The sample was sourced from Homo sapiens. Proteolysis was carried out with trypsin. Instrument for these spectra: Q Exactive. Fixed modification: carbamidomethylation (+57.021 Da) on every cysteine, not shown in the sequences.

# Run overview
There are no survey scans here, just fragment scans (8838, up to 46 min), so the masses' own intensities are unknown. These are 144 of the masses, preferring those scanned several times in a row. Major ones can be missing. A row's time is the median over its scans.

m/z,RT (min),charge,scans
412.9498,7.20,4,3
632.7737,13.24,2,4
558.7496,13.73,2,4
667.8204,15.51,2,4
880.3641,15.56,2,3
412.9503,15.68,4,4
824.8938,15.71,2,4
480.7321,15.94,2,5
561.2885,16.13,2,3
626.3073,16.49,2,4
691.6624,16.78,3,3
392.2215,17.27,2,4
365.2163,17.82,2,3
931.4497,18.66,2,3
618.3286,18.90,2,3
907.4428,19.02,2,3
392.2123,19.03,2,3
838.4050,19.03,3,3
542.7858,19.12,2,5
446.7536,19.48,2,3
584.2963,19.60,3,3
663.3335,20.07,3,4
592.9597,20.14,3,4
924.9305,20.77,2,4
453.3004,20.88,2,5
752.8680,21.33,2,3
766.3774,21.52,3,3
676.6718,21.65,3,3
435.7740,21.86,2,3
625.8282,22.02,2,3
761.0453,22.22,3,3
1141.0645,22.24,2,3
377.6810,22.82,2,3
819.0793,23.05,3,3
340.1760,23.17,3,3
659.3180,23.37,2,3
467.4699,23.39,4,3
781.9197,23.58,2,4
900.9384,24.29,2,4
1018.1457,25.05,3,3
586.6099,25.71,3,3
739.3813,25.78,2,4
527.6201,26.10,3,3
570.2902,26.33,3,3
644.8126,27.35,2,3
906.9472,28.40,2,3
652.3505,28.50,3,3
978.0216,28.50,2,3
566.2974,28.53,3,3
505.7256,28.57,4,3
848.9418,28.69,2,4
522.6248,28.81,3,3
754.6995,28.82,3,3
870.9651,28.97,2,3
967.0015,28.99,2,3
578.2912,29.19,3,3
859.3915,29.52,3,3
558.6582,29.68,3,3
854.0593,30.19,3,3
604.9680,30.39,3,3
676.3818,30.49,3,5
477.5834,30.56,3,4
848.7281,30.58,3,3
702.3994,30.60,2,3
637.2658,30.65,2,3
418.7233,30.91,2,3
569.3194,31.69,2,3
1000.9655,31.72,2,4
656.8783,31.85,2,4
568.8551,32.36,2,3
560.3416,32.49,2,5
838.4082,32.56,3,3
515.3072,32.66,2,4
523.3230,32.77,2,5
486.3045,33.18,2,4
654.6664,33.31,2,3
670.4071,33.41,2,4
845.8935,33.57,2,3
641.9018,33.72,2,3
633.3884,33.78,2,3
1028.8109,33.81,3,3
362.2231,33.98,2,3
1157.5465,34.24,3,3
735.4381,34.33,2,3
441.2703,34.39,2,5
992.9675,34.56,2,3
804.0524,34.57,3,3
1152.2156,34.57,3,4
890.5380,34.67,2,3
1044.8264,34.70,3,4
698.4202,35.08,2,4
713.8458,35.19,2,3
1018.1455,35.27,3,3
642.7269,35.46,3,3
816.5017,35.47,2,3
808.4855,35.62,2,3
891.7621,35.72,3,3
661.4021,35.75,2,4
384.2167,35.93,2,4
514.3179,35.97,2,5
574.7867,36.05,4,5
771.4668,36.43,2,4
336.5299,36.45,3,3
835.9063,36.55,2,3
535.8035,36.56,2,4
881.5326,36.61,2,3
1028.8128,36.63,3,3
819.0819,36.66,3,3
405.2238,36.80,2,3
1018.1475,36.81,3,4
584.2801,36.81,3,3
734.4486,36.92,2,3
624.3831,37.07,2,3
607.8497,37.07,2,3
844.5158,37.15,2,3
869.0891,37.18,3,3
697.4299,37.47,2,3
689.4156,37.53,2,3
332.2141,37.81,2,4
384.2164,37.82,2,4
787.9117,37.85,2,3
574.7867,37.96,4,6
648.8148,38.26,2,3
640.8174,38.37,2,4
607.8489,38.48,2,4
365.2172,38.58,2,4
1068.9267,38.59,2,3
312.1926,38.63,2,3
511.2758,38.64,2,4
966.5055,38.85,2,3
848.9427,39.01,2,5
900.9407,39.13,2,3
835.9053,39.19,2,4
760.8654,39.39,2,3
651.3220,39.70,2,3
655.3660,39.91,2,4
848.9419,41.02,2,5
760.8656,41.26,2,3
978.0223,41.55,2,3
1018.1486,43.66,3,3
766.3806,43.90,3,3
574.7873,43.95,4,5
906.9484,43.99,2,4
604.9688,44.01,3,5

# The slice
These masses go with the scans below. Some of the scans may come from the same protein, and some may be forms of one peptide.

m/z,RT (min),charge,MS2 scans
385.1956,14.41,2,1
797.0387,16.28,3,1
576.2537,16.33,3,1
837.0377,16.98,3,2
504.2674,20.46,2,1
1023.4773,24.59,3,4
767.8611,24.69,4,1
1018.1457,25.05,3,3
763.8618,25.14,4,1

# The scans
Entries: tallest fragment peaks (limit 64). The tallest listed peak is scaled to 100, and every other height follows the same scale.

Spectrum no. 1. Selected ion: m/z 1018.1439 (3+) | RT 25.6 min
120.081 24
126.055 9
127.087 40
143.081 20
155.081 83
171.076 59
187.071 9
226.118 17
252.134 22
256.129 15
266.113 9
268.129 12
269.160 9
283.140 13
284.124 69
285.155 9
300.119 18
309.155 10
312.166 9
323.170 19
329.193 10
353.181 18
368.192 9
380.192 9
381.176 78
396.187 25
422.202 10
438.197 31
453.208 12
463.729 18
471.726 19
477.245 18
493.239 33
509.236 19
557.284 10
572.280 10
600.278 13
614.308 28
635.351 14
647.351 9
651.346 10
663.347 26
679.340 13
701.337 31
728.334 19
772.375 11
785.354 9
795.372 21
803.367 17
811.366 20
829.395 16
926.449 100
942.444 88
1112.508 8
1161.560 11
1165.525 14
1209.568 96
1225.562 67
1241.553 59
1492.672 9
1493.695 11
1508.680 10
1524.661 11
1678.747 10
Fragment annotation:
| m/z | ion |
|---|---|
| 329.19 | y3 +GPR |
| 557.28 | y5 +PM |
| 614.31 | y6 +G |
| 701.34 | y7 +S |
| 772.38 | y8 +A |
| 829.40 | y9 +G |
| 926.45 | y10 +P |
| 463.73 | y10(2+) |
| 1112.51 | y12 +GE |
| 1225.56 | y13 +P(ox) |
| 1524.66 | y16 +P(ox)GE |
| 811.37 | y17(2+) +P |
| 1678.75 | y18 +G |
| 663.35 | b8 |
| 312.17 | y3-NH3 |
| 323.17 | b4-H2O |
| 635.35 | a8 |
| 226.12 | int PGA |
| 252.13 | int GPP |
| 266.11 | int GEP-H2O |
| 268.13 | int P(ox)GP |
| 283.14 | int GPQ |
| 284.12 | int GEP |
| 300.12 | int P(ox)GE |
| 309.16 | int GPPG |
| 380.19 | int PGPQ |
| 396.19 | int QGPP(ox) |
| 422.20 | int P(ox)GPPG |
| 477.25 | int PPGAPG |
| 493.24 | int P(ox)GPPGA |
| 120.08 | F immonium |
Best candidate: GLP(ox)GPPGAPGPQGFQGPP(ox)GEP(ox)GEPGASGPMGPR
Confidence in the match: 15%
Close rivals: GLP(ox)GPP(ox)GAPGPQGFQGPP(ox)GEPGEPGASGPMGPR - 10%; GLP(ox)GPPGAP(ox)GPQGFQGPP(ox)GEPGEPGASGPMGPR - 5%
The doubt is over which residue is modified.
Protein: Collagen alpha-1(I) chain (COL1A1, P02452), if the peptide is right

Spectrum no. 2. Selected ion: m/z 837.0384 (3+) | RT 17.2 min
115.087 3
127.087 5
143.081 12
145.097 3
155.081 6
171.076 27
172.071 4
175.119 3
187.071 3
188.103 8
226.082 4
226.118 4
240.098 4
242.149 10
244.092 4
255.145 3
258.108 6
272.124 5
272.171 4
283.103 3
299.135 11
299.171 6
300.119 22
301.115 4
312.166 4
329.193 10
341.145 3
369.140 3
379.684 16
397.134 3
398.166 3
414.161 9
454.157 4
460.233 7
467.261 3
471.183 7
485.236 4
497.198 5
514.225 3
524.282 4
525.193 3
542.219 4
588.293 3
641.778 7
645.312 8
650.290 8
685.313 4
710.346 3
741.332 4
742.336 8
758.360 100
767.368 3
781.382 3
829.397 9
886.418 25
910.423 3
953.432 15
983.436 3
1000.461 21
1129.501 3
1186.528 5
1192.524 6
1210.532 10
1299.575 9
Fragment annotation:
| m/z | ion |
|---|---|
| 175.12 | y1 +R |
| 272.17 | y2 +P |
| 329.19 | y3 +G |
| 460.23 | y4 +M |
| 588.29 | y5 +Q |
| 645.31 | y6 +G |
| 758.36 | y7 +P(ox) |
| 379.68 | y7(2+) |
| 829.40 | y8 +A |
| 886.42 | y9 +G |
| 1000.46 | y10 +N |
| 1129.50 | y11 +E |
| 1186.53 | y12 +G |
| 1299.58 | y13 +P(ox) |
| 650.29 | y13(2+) |
| 244.09 | b3 +GDA |
| 301.12 | b4 +G |
| 414.16 | b5 +P(ox) |
| 542.22 | b7 +AG |
| 767.37 | b9 +PK |
| 953.43 | b11 +GE |
| 1210.53 | b14 +P(ox)GS |
| 255.15 | y2-NH3 |
| 312.17 | y3-NH3 |
| 741.33 | y7-NH3 |
| 983.44 | y10-NH3 |
| 641.78 | y13-NH3(2+) |
| 226.08 | b3-H2O |
| 283.10 | b4-H2O |
| 1192.52 | b14-H2O |
| 514.23 | a7 |
| 127.09 | int GP-CO |
| 143.08 | int GP(ox)-CO |
| 155.08 | int GP |
| 171.08 | int GP(ox) |
| 172.07 | int NG |
| 187.07 | int DA |
| 226.12 | int AGP |
| 240.10 | int P(ox)GS-H2O |
| 258.11 | int P(ox)GS |
| 299.14 | int P(ox)GQ |
| 300.12 | int GEP(ox) |
| 467.26 | int P(ox)AGPK |
| 471.18 | int P(ox)GENG |
| 524.28 | int P(ox)AGPKG |
Best candidate: GDAGP(ox)AGPKGEP(ox)GSP(ox)GENGAP(ox)GQMGPR
Confidence in the match: 70%
Close rivals: nothing close
Protein: Collagen alpha-1(I) chain (COL1A1, P02452), if the peptide is right

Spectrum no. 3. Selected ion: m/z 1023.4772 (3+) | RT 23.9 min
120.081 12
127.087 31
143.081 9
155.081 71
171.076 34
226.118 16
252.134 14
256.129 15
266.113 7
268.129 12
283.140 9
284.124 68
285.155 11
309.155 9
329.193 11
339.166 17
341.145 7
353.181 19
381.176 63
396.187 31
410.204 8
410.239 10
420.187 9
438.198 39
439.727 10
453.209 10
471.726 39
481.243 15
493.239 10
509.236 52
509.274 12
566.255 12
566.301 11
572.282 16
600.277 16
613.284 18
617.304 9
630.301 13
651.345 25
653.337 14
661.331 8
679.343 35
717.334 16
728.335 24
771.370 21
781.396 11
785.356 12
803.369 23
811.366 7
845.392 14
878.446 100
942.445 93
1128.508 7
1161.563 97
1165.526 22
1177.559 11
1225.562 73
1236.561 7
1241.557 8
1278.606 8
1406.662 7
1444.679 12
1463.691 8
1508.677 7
Fragment annotation:
| m/z | ion |
|---|---|
| 329.19 | y3 +GPR |
| 630.30 | y6 +GPM(ox) |
| 717.33 | y7 +S |
| 845.39 | y9 +GA |
| 942.45 | y10 +P |
| 471.73 | y10(2+) |
| 1128.51 | y12 +GE |
| 1225.56 | y13 +P |
| 613.28 | y13(2+) |
| 1508.68 | y16 +PGE |
| 803.37 | y17(2+) +P |
| 679.34 | b8 |
| 1278.61 | b14 |
| 1406.66 | b15 +Q |
| 1463.69 | b16 +G |
| 566.30 | y6-CH4SO |
| 653.34 | y7-CH4SO |
| 781.40 | y9-CH4SO |
| 878.45 | y10-CH4SO |
| 439.73 | y10-CH4SO(2+) |
| 1161.56 | y13-CH4SO |
| 1444.68 | y16-CH4SO |
| 771.37 | y17-CH4SO(2+) |
| 661.33 | b8-H2O |
| 651.35 | a8 |
| 226.12 | int PGA |
| 252.13 | int GPP |
| 266.11 | int PGE-H2O |
| 268.13 | int P(ox)GP |
| 283.14 | int GPQ |
| 284.12 | int PGE |
| 309.16 | int GPPG |
| 339.17 | int PP(ox)GA |
| 341.15 | int GEPG |
| 381.18 | int P(ox)GPP(ox) |
| 396.19 | int P(ox)GPQ |
| 438.20 | int P(ox)GPP(ox)G |
| 453.21 | int P(ox)GPQG |
| 509.24 | int P(ox)GPP(ox)GA |
| 600.28 | int P(ox)GPQGF |
| 120.08 | F immonium |
Best candidate: GLP(ox)GPP(ox)GAP(ox)GPQGFQGPPGEPGEPGASGPM(ox)GPR
Confidence in the match: 20%
Close rivals: GLP(ox)GPP(ox)GAP(ox)GPQGFQGPPGEPGEPGASGP(ox)MGPR - 15%
The doubt is over which residue is modified.
Protein: Collagen alpha-1(I) chain (COL1A1, P02452), if the peptide is right

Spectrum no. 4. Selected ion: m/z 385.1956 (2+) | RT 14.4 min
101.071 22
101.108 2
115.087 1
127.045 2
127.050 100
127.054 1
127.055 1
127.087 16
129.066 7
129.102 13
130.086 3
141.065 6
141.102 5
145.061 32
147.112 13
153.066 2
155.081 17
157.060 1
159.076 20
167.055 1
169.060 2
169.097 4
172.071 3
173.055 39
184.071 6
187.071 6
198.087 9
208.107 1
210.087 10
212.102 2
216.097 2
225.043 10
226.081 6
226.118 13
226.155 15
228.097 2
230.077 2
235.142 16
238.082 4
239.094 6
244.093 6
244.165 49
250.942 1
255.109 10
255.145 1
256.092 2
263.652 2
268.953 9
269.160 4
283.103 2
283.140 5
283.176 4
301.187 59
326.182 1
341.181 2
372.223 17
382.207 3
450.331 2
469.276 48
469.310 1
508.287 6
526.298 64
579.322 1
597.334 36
Fragment annotation:
| m/z | ion |
|---|---|
| 147.11 | y1 +K |
| 244.17 | y2 +P |
| 301.19 | y3 +G |
| 372.22 | y4 +A |
| 469.28 | y5 +P |
| 235.14 | y5(2+) |
| 526.30 | y6 +G |
| 263.65 | y6(2+) |
| 597.33 | y7 +A |
| 173.06 | b2 +GD |
| 244.09 | b3 +A |
| 129.10 | y1-H2O |
| 130.09 | y1-NH3 |
| 226.16 | y2-H2O |
| 283.18 | y3-H2O |
| 226.08 | b3-H2O |
| 283.10 | b4-H2O |
| 145.06 | a2 |
| 216.10 | a3 |
| 101.07 | int AG-CO |
| 127.09 | int GP-CO |
| 129.07 | int AG |
| 141.10 | int PA-CO |
| 155.08 | int GP |
| 159.08 | int DA-CO |
| 169.10 | int PA |
| 187.07 | int DA |
| 226.12 | int AGP |
| 283.14 | int GPAG |
| 101.11 | K immonium |
Best candidate: GDAGPAGPK
Confidence in the match: 99%
Close rivals: nothing close
Protein: Collagen alpha-1(I) chain (COL1A1, P02452)

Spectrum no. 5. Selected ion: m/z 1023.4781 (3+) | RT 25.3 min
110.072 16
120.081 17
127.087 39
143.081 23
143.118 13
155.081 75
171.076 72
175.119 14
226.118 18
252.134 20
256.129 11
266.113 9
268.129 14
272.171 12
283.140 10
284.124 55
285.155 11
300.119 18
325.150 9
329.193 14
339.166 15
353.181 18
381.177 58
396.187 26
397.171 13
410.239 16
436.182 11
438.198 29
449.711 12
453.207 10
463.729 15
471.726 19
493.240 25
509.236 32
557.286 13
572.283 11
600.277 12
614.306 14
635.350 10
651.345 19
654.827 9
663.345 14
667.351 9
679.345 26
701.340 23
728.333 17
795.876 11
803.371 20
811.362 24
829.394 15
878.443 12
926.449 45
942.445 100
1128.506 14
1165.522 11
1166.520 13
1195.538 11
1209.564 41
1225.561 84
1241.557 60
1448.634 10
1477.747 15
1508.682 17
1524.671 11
Fragment annotation:
| m/z | ion |
|---|---|
| 175.12 | y1 +R |
| 272.17 | y2 +P |
| 329.19 | y3 +G |
| 557.29 | y5 +PM |
| 614.31 | y6 +G |
| 701.34 | y7 +S |
| 829.39 | y9 +GA |
| 942.45 | y10 +P(ox) |
| 471.73 | y10(2+) |
| 1128.51 | y12 +GE |
| 1225.56 | y13 +P |
| 1524.67 | y16 +P(ox)GE |
| 811.36 | y17(2+) +P |
| 1195.54 | y25(2+) |
| 679.35 | b8 |
| 143.12 | a2 |
| 651.35 | a8 |
| 226.12 | int GAP |
| 252.13 | int PGP |
| 266.11 | int GEP-H2O |
| 268.13 | int P(ox)GP |
| 283.14 | int GPQ |
| 284.12 | int GEP |
| 300.12 | int P(ox)GE |
| 325.15 | int GPP(ox)G |
| 339.17 | int PP(ox)GA |
| 381.18 | int P(ox)GPP(ox) |
| 396.19 | int QGPP(ox) |
| 397.17 | int PP(ox)GE |
| 438.20 | int P(ox)GPP(ox)G |
| 493.24 | int PP(ox)GAPG |
| 509.24 | int P(ox)GPP(ox)GA |
| 120.08 | F immonium |
Best candidate: GLP(ox)GPP(ox)GAPGPQGFQGPP(ox)GEPGEP(ox)GASGPMGPR
Confidence in the match: 10%
Close rivals: GLP(ox)GPP(ox)GAP(ox)GPQGFQGPPGEPGEP(ox)GASGPMGPR - 10%; GLP(ox)GPP(ox)GAPGPQGFQGPPGEP(ox)GEP(ox)GASGPMGPR - 10%
The doubt is over which residue is modified.
Protein: Collagen alpha-1(I) chain (COL1A1, P02452), if the peptide is right

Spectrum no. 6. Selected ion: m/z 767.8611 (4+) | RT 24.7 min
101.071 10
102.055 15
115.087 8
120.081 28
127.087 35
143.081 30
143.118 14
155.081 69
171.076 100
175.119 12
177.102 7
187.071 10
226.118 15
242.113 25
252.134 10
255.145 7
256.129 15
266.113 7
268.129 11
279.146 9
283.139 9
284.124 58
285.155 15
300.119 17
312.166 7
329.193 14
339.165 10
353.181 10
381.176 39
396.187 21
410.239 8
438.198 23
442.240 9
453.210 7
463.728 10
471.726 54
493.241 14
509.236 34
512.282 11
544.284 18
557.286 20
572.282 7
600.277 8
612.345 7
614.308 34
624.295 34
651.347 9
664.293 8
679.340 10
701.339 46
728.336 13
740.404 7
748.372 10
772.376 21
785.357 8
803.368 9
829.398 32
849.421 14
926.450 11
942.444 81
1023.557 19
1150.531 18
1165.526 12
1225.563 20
Fragment annotation:
| m/z | ion |
|---|---|
| 175.12 | y1 +R |
| 329.19 | y3 +GP |
| 557.29 | y5 +PM |
| 279.15 | y5(2+) |
| 614.31 | y6 +G |
| 701.34 | y7 +S |
| 772.38 | y8 +A |
| 829.40 | y9 +G |
| 942.44 | y10 +P(ox) |
| 471.73 | y10(2+) |
| 1225.56 | y13 +PGE |
| 803.37 | y17(2+) |
| 679.34 | b8 |
| 255.15 | y2-NH3 |
| 312.17 | y3-NH3 |
| 143.12 | a2 |
| 651.35 | a8 |
| 242.11 | int P(ox)GA |
| 252.13 | int GPP |
| 266.11 | int PGE-H2O |
| 268.13 | int P(ox)GP |
| 283.14 | int GPQ |
| 284.12 | int PGE |
| 300.12 | int GEP(ox) |
| 339.17 | int PP(ox)GA |
| 381.18 | int P(ox)GPP(ox) |
| 396.19 | int P(ox)GPQ |
| 438.20 | int P(ox)GPP(ox)G |
| 453.21 | int P(ox)GPQG |
| 509.24 | int P(ox)GPP(ox)GA |
| 600.28 | int P(ox)GPQGF |
| 101.07 | Q immonium |
| 102.06 | E immonium |
| 120.08 | F immonium |
Best candidate: GLP(ox)GPP(ox)GAP(ox)GPQGFQGPPGEPGEP(ox)GASGPMGPR
Confidence in the match: 30%
Close rivals: nothing close
Protein: Collagen alpha-1(I) chain (COL1A1, P02452), if the peptide is right

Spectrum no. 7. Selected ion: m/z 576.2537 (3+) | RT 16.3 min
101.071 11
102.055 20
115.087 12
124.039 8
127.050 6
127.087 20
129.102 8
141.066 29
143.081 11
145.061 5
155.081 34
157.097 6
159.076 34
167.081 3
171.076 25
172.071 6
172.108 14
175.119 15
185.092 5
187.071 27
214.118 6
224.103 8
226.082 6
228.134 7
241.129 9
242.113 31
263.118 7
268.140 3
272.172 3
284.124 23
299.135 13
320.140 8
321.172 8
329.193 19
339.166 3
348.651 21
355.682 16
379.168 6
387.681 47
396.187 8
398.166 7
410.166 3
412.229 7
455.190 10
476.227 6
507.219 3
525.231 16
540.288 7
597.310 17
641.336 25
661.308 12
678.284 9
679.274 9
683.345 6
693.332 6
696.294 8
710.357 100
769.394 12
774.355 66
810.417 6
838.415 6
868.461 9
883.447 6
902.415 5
Fragment annotation:
| m/z | ion |
|---|---|
| 175.12 | y1 +R |
| 272.17 | y2 +P |
| 329.19 | y3 +G |
| 476.23 | y4 +M(ox) |
| 661.31 | y6 +GQ |
| 774.36 | y7 +P(ox) |
| 387.68 | y7(2+) |
| 902.42 | y9 +GA |
| 187.07 | b2 +GE |
| 284.12 | b3 +P |
| 525.23 | b6 +GSP |
| 412.23 | y4-CH4SO |
| 540.29 | y5-CH4SO |
| 597.31 | y6-CH4SO |
| 710.36 | y7-CH4SO |
| 355.68 | y7-CH4SO(2+) |
| 379.17 | y7-NH3(2+) |
| 838.42 | y9-CH4SO |
| 410.17 | b5-H2O |
| 507.22 | b6-H2O |
| 159.08 | a2 |
| 224.10 | int PGS-H2O |
| 242.11 | int PGS |
| 299.14 | int P(ox)GQ |
| 339.17 | int PGSP |
| 396.19 | int PGSPG |
| 398.17 | int PGEN |
| 455.19 | int PGENG |
| 101.07 | Q immonium |
| 102.06 | E immonium |
Best candidate: GEPGSPGENGAP(ox)GQM(ox)GPR
Confidence in the match: 90%
Close rivals: nothing close
Protein: Collagen alpha-1(I) chain (COL1A1, P02452)

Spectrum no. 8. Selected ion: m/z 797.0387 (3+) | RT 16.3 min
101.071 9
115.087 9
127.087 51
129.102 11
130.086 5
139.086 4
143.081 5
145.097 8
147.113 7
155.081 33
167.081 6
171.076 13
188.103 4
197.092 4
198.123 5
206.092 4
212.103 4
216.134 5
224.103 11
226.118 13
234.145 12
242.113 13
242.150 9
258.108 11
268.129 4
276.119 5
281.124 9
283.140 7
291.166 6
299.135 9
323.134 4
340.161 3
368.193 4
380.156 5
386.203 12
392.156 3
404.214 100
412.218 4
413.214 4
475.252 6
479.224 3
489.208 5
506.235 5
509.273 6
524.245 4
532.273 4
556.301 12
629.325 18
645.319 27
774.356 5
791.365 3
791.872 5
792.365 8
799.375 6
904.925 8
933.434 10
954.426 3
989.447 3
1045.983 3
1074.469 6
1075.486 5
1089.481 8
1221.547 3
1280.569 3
Fragment annotation:
| m/z | ion |
|---|---|
| 147.11 | y1 +K |
| 234.15 | y2 +S |
| 291.17 | y3 +G |
| 404.21 | y4 +P(ox) |
| 475.25 | y5 +A |
| 532.27 | y6 +G |
| 645.32 | y7 +P(ox) |
| 774.36 | y8 +E |
| 1089.48 | y12 |
| 799.38 | y17(2+) |
| 904.93 | y20(2+) +PGG |
| 933.43 | y21(2+) +G |
| 1045.98 | y23(2+) +PQ |
| 155.08 | b2 +GP |
| 242.11 | b3 +S |
| 299.14 | b4 +G |
| 524.25 | b6 +PQ |
| 792.37 | b10 |
| 1075.49 | b13 +P(ox)P(ox)G |
| 129.10 | y1-H2O |
| 130.09 | y1-NH3 |
| 216.13 | y2-H2O |
| 386.20 | y4-H2O |
| 224.10 | b3-H2O |
| 281.12 | b4-H2O |
| 506.24 | b6-H2O |
| 127.09 | a2 |
| 791.37 | p-NH3(3+) |
| 143.08 | int GP(ox)-CO |
| 171.08 | int GP(ox) |
| 198.12 | int PQ-CO |
| 212.10 | int GPG |
| 226.12 | int PQ |
| 258.11 | int P(ox)GS |
| 268.13 | int P(ox)GP |
| 283.14 | int GPQ |
| 340.16 | int GPQG |
| 509.27 | int P(ox)P(ox)GPK |
| 101.07 | Q immonium |
Best candidate: GPSGPQGPGGP(ox)P(ox)GPKGNSGEP(ox)GAP(ox)GSK
Confidence in the match: 35%
Close rivals: GPSGPQGPGGPP(ox)GP(ox)KGNSGEP(ox)GAP(ox)GSK - 25%; GPSGPQGP(ox)GGPP(ox)GPKGNSGEP(ox)GAP(ox)GSK - 10%
The doubt is over which residue is modified.
Protein: Collagen alpha-1(I) chain (COL1A1, P02452), if the peptide is right

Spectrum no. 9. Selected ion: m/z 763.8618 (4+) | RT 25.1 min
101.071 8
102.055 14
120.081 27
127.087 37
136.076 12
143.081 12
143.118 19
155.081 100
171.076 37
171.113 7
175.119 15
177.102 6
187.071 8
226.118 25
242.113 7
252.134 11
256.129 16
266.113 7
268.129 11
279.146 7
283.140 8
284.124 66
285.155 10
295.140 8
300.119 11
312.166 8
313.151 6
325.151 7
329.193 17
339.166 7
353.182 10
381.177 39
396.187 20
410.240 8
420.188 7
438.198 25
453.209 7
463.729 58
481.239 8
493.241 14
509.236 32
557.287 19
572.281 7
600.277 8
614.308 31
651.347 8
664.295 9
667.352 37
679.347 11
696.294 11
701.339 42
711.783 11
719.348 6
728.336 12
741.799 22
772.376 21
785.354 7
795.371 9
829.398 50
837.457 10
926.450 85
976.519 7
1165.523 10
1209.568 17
Fragment annotation:
| m/z | ion |
|---|---|
| 175.12 | y1 +R |
| 329.19 | y3 +GP |
| 557.29 | y5 +PM |
| 279.15 | y5(2+) |
| 614.31 | y6 +G |
| 701.34 | y7 +S |
| 772.38 | y8 +A |
| 829.40 | y9 +G |
| 926.45 | y10 +P |
| 463.73 | y10(2+) |
| 1209.57 | y13 +PGE |
| 795.37 | y17(2+) |
| 171.11 | b2 +GL |
| 679.35 | b8 |
| 312.17 | y3-NH3 |
| 143.12 | a2 |
| 651.35 | a8 |
| 226.12 | int PGA |
| 242.11 | int P(ox)GA |
| 252.13 | int GPP |
| 266.11 | int PGE-H2O |
| 268.13 | int P(ox)GP |
| 283.14 | int GPQ |
| 284.12 | int PGE |
| 313.15 | int PGAS |
| 325.15 | int GPP(ox)G |
| 339.17 | int PP(ox)GA |
| 381.18 | int P(ox)GPP(ox) |
| 396.19 | int P(ox)GPQ |
| 438.20 | int P(ox)GPP(ox)G |
| 453.21 | int P(ox)GPQG |
| 509.24 | int P(ox)GPP(ox)GA |
| 600.28 | int P(ox)GPQGF |
| 101.07 | Q immonium |
| 102.06 | E immonium |
| 120.08 | F immonium |
Best candidate: GLP(ox)GPP(ox)GAP(ox)GPQGFQGPPGEPGEPGASGPMGPR
Confidence in the match: 25%
Close rivals: nothing close
Protein: Collagen alpha-1(I) chain (COL1A1, P02452), if the peptide is right

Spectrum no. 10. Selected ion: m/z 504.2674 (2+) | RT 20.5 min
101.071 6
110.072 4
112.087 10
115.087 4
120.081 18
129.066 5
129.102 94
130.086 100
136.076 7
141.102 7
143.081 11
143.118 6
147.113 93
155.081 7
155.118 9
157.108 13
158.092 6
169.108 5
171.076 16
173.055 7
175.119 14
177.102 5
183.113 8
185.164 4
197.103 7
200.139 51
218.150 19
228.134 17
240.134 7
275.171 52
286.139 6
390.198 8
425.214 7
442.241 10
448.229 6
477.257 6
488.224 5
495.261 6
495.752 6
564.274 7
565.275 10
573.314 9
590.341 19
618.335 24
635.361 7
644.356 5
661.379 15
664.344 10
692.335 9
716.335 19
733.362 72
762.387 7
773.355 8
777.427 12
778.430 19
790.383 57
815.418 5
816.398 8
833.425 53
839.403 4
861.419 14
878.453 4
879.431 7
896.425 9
Fragment annotation:
| m/z | ion |
|---|---|
| 147.11 | y1 +K |
| 218.15 | y2 +A |
| 275.17 | y3 +G |
| 390.20 | y4 +D |
| 448.23 | b4 |
| 618.34 | b6 +GL |
| 733.36 | b7 +D |
| 790.38 | b8 +G |
| 861.42 | b9 +A |
| 129.10 | y1-H2O |
| 130.09 | y1-NH3 |
| 200.14 | y2-H2O |
| 197.10 | b2-NH3 |
| 488.22 | b5-NH3 |
| 716.34 | b7-NH3 |
| 773.36 | b8-NH3 |
| 590.34 | a6 |
| 762.39 | a8 |
| 833.43 | a9 |
| 495.26 | p-H2O(2+) |
| 495.75 | p-NH3(2+) |
| 101.07 | int GA-CO |
| 129.07 | int GA |
| 173.06 | int DG |
| 286.14 | int GLD |
| 112.09 | R-NH3 immonium |
| 120.08 | F immonium |
Best candidate: RGFSGLDGAK
Confidence in the match: 99%
Close rivals: nothing close
Protein: Collagen alpha-1(I) chain (COL1A1, P02452)

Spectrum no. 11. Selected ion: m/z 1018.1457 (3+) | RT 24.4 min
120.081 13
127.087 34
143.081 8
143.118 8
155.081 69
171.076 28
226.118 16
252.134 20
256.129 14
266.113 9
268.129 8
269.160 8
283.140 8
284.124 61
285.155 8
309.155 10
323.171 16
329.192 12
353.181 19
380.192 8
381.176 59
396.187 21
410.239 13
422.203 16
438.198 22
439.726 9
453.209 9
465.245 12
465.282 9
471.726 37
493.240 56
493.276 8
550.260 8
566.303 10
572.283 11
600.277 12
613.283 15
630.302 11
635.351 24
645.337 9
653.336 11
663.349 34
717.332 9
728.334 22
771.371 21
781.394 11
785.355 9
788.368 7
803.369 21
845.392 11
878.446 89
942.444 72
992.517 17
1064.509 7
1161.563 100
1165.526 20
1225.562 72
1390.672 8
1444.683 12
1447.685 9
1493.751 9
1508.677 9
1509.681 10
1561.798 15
Fragment annotation:
| m/z | ion |
|---|---|
| 329.19 | y3 +GPR |
| 630.30 | y6 +GPM(ox) |
| 717.33 | y7 +S |
| 788.37 | y8 +A |
| 845.39 | y9 +G |
| 942.44 | y10 +P |
| 471.73 | y10(2+) |
| 1225.56 | y13 +PGE |
| 613.28 | y13(2+) |
| 1508.68 | y16 +PGE |
| 803.37 | y17(2+) +P |
| 663.35 | b8 |
| 1390.67 | b15 |
| 1447.69 | b16 +G |
| 566.30 | y6-CH4SO |
| 653.34 | y7-CH4SO |
| 781.39 | y9-CH4SO |
| 878.45 | y10-CH4SO |
| 439.73 | y10-CH4SO(2+) |
| 1064.51 | y12-CH4SO |
| 1161.56 | y13-CH4SO |
| 1444.68 | y16-CH4SO |
| 771.37 | y17-CH4SO(2+) |
| 323.17 | b4-H2O |
| 645.34 | b8-H2O |
| 143.12 | a2 |
| 635.35 | a8 |
| 226.12 | int PGA |
| 252.13 | int GPP |
| 266.11 | int PGE-H2O |
| 268.13 | int P(ox)GP |
| 283.14 | int GPQ |
| 284.12 | int PGE |
| 309.16 | int GPPG |
| 380.19 | int QGPP |
| 381.18 | int PPGE |
| 396.19 | int P(ox)GPQ |
| 422.20 | int P(ox)GPPG |
| 438.20 | int PGEPG |
| 453.21 | int P(ox)GPQG |
| 493.24 | int P(ox)GPPGA |
| 600.28 | int P(ox)GPQGF |
| 120.08 | F immonium |
| 1509.68 | y16+i |
Best candidate: GLP(ox)GPPGAP(ox)GPQGFQGPPGEPGEPGASGPM(ox)GPR
Confidence in the match: 20%
Close rivals: GLP(ox)GPPGAP(ox)GPQGFQGPPGEPGEPGASGP(ox)MGPR - 15%
The doubt is over which residue is modified.
Protein: Collagen alpha-1(I) chain (COL1A1, P02452), if the peptide is right

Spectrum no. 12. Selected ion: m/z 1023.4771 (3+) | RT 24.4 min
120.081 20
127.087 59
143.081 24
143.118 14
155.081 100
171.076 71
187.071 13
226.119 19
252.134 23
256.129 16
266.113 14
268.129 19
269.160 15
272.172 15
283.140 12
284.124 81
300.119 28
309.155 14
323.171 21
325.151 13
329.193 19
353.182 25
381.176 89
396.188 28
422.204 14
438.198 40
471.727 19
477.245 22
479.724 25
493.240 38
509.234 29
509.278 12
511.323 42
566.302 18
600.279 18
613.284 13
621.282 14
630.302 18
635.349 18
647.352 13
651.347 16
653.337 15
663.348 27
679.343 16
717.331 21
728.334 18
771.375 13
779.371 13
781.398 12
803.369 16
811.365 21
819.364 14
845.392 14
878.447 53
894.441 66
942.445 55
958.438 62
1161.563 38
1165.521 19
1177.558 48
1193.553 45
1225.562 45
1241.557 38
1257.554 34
Fragment annotation:
| m/z | ion |
|---|---|
| 272.17 | y2 +PR |
| 329.19 | y3 +G |
| 630.30 | y6 +GP(ox)M |
| 717.33 | y7 +S |
| 845.39 | y9 +GA |
| 958.44 | y10 +P(ox) |
| 479.72 | y10(2+) |
| 1241.56 | y13 +PGE |
| 621.28 | y13(2+) |
| 819.36 | y17(2+) |
| 663.35 | b8 |
| 323.17 | b4-H2O |
| 143.12 | a2 |
| 635.35 | a8 |
| 120.08 | F immonium |
Best candidate: GLP(ox)GPPGAPGPQGFQGPP(ox)GEPGEP(ox)GASGP(ox)MGPR
Confidence in the match: 10%
Close rivals: GLP(ox)GPP(ox)GAPGPQGFQGPPGEPGEP(ox)GASGP(ox)MGPR - 10%; GLP(ox)GPPGAP(ox)GPQGFQGPPGEPGEP(ox)GASGP(ox)MGPR - 10%
The doubt is over which residue is modified.
Protein: Collagen alpha-1(I) chain (COL1A1, P02452), if the peptide is right

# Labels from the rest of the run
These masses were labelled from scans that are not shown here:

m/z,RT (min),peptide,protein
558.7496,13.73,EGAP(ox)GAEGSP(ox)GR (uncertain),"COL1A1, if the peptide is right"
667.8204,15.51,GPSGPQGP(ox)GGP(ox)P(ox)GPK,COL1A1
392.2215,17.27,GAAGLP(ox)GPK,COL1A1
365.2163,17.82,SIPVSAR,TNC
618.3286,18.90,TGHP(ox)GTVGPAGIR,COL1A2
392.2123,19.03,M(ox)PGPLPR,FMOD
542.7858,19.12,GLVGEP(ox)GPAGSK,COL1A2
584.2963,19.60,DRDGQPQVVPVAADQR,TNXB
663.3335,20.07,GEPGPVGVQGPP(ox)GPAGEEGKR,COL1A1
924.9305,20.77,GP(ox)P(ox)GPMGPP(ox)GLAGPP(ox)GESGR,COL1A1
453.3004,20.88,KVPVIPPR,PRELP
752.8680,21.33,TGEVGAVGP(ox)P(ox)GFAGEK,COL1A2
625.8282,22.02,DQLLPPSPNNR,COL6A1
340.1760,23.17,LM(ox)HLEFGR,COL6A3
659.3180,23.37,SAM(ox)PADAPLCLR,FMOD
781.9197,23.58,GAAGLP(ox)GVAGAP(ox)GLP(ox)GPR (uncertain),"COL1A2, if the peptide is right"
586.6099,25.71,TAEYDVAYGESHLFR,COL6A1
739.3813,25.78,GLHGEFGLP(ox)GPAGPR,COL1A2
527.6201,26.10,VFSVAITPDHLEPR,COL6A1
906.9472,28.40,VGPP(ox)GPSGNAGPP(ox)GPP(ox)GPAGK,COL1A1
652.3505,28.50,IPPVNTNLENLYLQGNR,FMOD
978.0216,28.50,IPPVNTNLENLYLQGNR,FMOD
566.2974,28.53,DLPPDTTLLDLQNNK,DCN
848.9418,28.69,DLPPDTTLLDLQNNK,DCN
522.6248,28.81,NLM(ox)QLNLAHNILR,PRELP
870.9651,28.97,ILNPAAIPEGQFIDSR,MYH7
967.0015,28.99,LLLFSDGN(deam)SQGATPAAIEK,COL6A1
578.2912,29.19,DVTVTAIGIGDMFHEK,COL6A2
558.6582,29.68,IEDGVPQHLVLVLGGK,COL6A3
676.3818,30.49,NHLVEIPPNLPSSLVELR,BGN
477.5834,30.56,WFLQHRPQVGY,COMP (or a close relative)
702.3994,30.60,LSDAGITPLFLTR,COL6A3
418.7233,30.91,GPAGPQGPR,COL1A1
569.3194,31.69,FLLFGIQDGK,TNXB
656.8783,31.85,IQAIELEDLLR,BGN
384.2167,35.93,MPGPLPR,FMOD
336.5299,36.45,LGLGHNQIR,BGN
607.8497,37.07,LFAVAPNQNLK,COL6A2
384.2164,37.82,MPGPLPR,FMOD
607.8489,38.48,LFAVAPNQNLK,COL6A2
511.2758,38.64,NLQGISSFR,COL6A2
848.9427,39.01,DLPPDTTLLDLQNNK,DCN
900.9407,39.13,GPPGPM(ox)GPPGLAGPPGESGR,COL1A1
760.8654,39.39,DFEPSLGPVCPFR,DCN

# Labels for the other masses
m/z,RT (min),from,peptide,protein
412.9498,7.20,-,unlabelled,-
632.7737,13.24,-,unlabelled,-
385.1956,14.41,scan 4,GDAGPAGPK,COL1A1
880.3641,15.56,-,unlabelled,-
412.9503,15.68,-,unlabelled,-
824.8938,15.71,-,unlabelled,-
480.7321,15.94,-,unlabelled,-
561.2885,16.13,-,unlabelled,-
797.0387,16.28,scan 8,GPSGPQGPGGP(ox)P(ox)GPKGNSGEP(ox)GAP(ox)GSK (only a guess),"COL1A1, if the peptide is right"
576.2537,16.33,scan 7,GEPGSPGENGAP(ox)GQM(ox)GPR,COL1A1
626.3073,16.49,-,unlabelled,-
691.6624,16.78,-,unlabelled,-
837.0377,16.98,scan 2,GDAGP(ox)AGPKGEP(ox)GSP(ox)GENGAP(ox)GQMGPR (uncertain),"COL1A1, if the peptide is right"
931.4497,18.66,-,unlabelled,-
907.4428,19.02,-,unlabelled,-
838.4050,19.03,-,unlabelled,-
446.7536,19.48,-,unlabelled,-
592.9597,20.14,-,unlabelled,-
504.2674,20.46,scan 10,RGFSGLDGAK,COL1A1
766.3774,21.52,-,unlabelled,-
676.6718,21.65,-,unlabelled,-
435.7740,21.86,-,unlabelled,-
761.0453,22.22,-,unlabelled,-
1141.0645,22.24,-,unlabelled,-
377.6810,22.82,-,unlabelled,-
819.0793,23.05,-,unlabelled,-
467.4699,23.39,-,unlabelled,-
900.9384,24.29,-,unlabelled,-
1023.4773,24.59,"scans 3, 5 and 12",GLP(ox)GPP(ox)GAP(ox)GPQGFQGPPGEPGEPGASGPM(ox)GPR (only a guess),"COL1A1, if the peptide is right"
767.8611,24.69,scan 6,GLP(ox)GPP(ox)GAP(ox)GPQGFQGPPGEPGEP(ox)GASGPMGPR (only a guess),"COL1A1, if the peptide is right"
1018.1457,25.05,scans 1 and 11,GLP(ox)GPPGAP(ox)GPQGFQGPPGEPGEPGASGPM(ox)GPR (only a guess),"COL1A1, if the peptide is right"
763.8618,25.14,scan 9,GLP(ox)GPP(ox)GAP(ox)GPQGFQGPPGEPGEPGASGPMGPR (only a guess),"COL1A1, if the peptide is right"
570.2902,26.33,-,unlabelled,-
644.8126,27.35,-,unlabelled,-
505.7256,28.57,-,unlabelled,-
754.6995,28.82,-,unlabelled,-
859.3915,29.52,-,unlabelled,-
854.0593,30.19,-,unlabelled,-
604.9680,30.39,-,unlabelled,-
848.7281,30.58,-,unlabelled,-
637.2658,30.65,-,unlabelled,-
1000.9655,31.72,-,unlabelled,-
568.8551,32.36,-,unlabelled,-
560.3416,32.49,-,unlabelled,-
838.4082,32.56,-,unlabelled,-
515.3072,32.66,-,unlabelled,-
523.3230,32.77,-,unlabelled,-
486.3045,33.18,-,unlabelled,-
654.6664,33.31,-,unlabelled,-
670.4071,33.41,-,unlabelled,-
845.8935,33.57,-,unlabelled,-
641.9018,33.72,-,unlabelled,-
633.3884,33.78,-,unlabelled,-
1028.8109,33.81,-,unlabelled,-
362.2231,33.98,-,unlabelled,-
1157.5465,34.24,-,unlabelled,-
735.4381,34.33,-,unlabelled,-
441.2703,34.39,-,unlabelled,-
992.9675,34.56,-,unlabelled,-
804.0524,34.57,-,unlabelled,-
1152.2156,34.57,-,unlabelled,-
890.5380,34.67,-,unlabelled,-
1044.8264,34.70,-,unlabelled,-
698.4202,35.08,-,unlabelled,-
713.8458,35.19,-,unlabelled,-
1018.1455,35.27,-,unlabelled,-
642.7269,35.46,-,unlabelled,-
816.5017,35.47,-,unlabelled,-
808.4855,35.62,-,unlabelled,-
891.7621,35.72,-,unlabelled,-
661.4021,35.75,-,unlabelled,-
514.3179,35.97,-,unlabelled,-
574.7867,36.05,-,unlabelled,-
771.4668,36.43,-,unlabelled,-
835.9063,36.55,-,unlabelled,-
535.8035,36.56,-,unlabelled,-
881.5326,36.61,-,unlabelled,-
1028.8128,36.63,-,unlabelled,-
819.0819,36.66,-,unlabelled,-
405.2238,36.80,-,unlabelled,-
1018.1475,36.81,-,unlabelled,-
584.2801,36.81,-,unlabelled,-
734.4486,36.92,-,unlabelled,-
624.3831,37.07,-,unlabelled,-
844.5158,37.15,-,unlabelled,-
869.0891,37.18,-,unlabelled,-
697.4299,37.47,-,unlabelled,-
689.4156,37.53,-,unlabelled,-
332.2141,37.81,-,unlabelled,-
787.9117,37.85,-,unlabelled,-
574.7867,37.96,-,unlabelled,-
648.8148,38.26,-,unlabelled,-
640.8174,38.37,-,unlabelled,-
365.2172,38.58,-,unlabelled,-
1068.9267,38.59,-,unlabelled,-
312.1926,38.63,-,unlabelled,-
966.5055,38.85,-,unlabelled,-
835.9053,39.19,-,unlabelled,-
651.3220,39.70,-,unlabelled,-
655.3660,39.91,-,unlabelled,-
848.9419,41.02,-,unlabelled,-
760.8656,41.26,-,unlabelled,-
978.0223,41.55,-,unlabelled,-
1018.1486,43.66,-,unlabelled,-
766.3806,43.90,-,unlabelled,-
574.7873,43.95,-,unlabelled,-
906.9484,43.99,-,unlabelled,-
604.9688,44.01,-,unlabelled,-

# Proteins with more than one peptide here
- Scans 4, 7 and 10: 3 peptides of Collagen alpha-1(I) chain (COL1A1, P02452). These scans cover residues 268-304 of its 1464 residues. Scans 1, 2, 3, 5, 6, 8, 9, 11 and 12 may belong here too.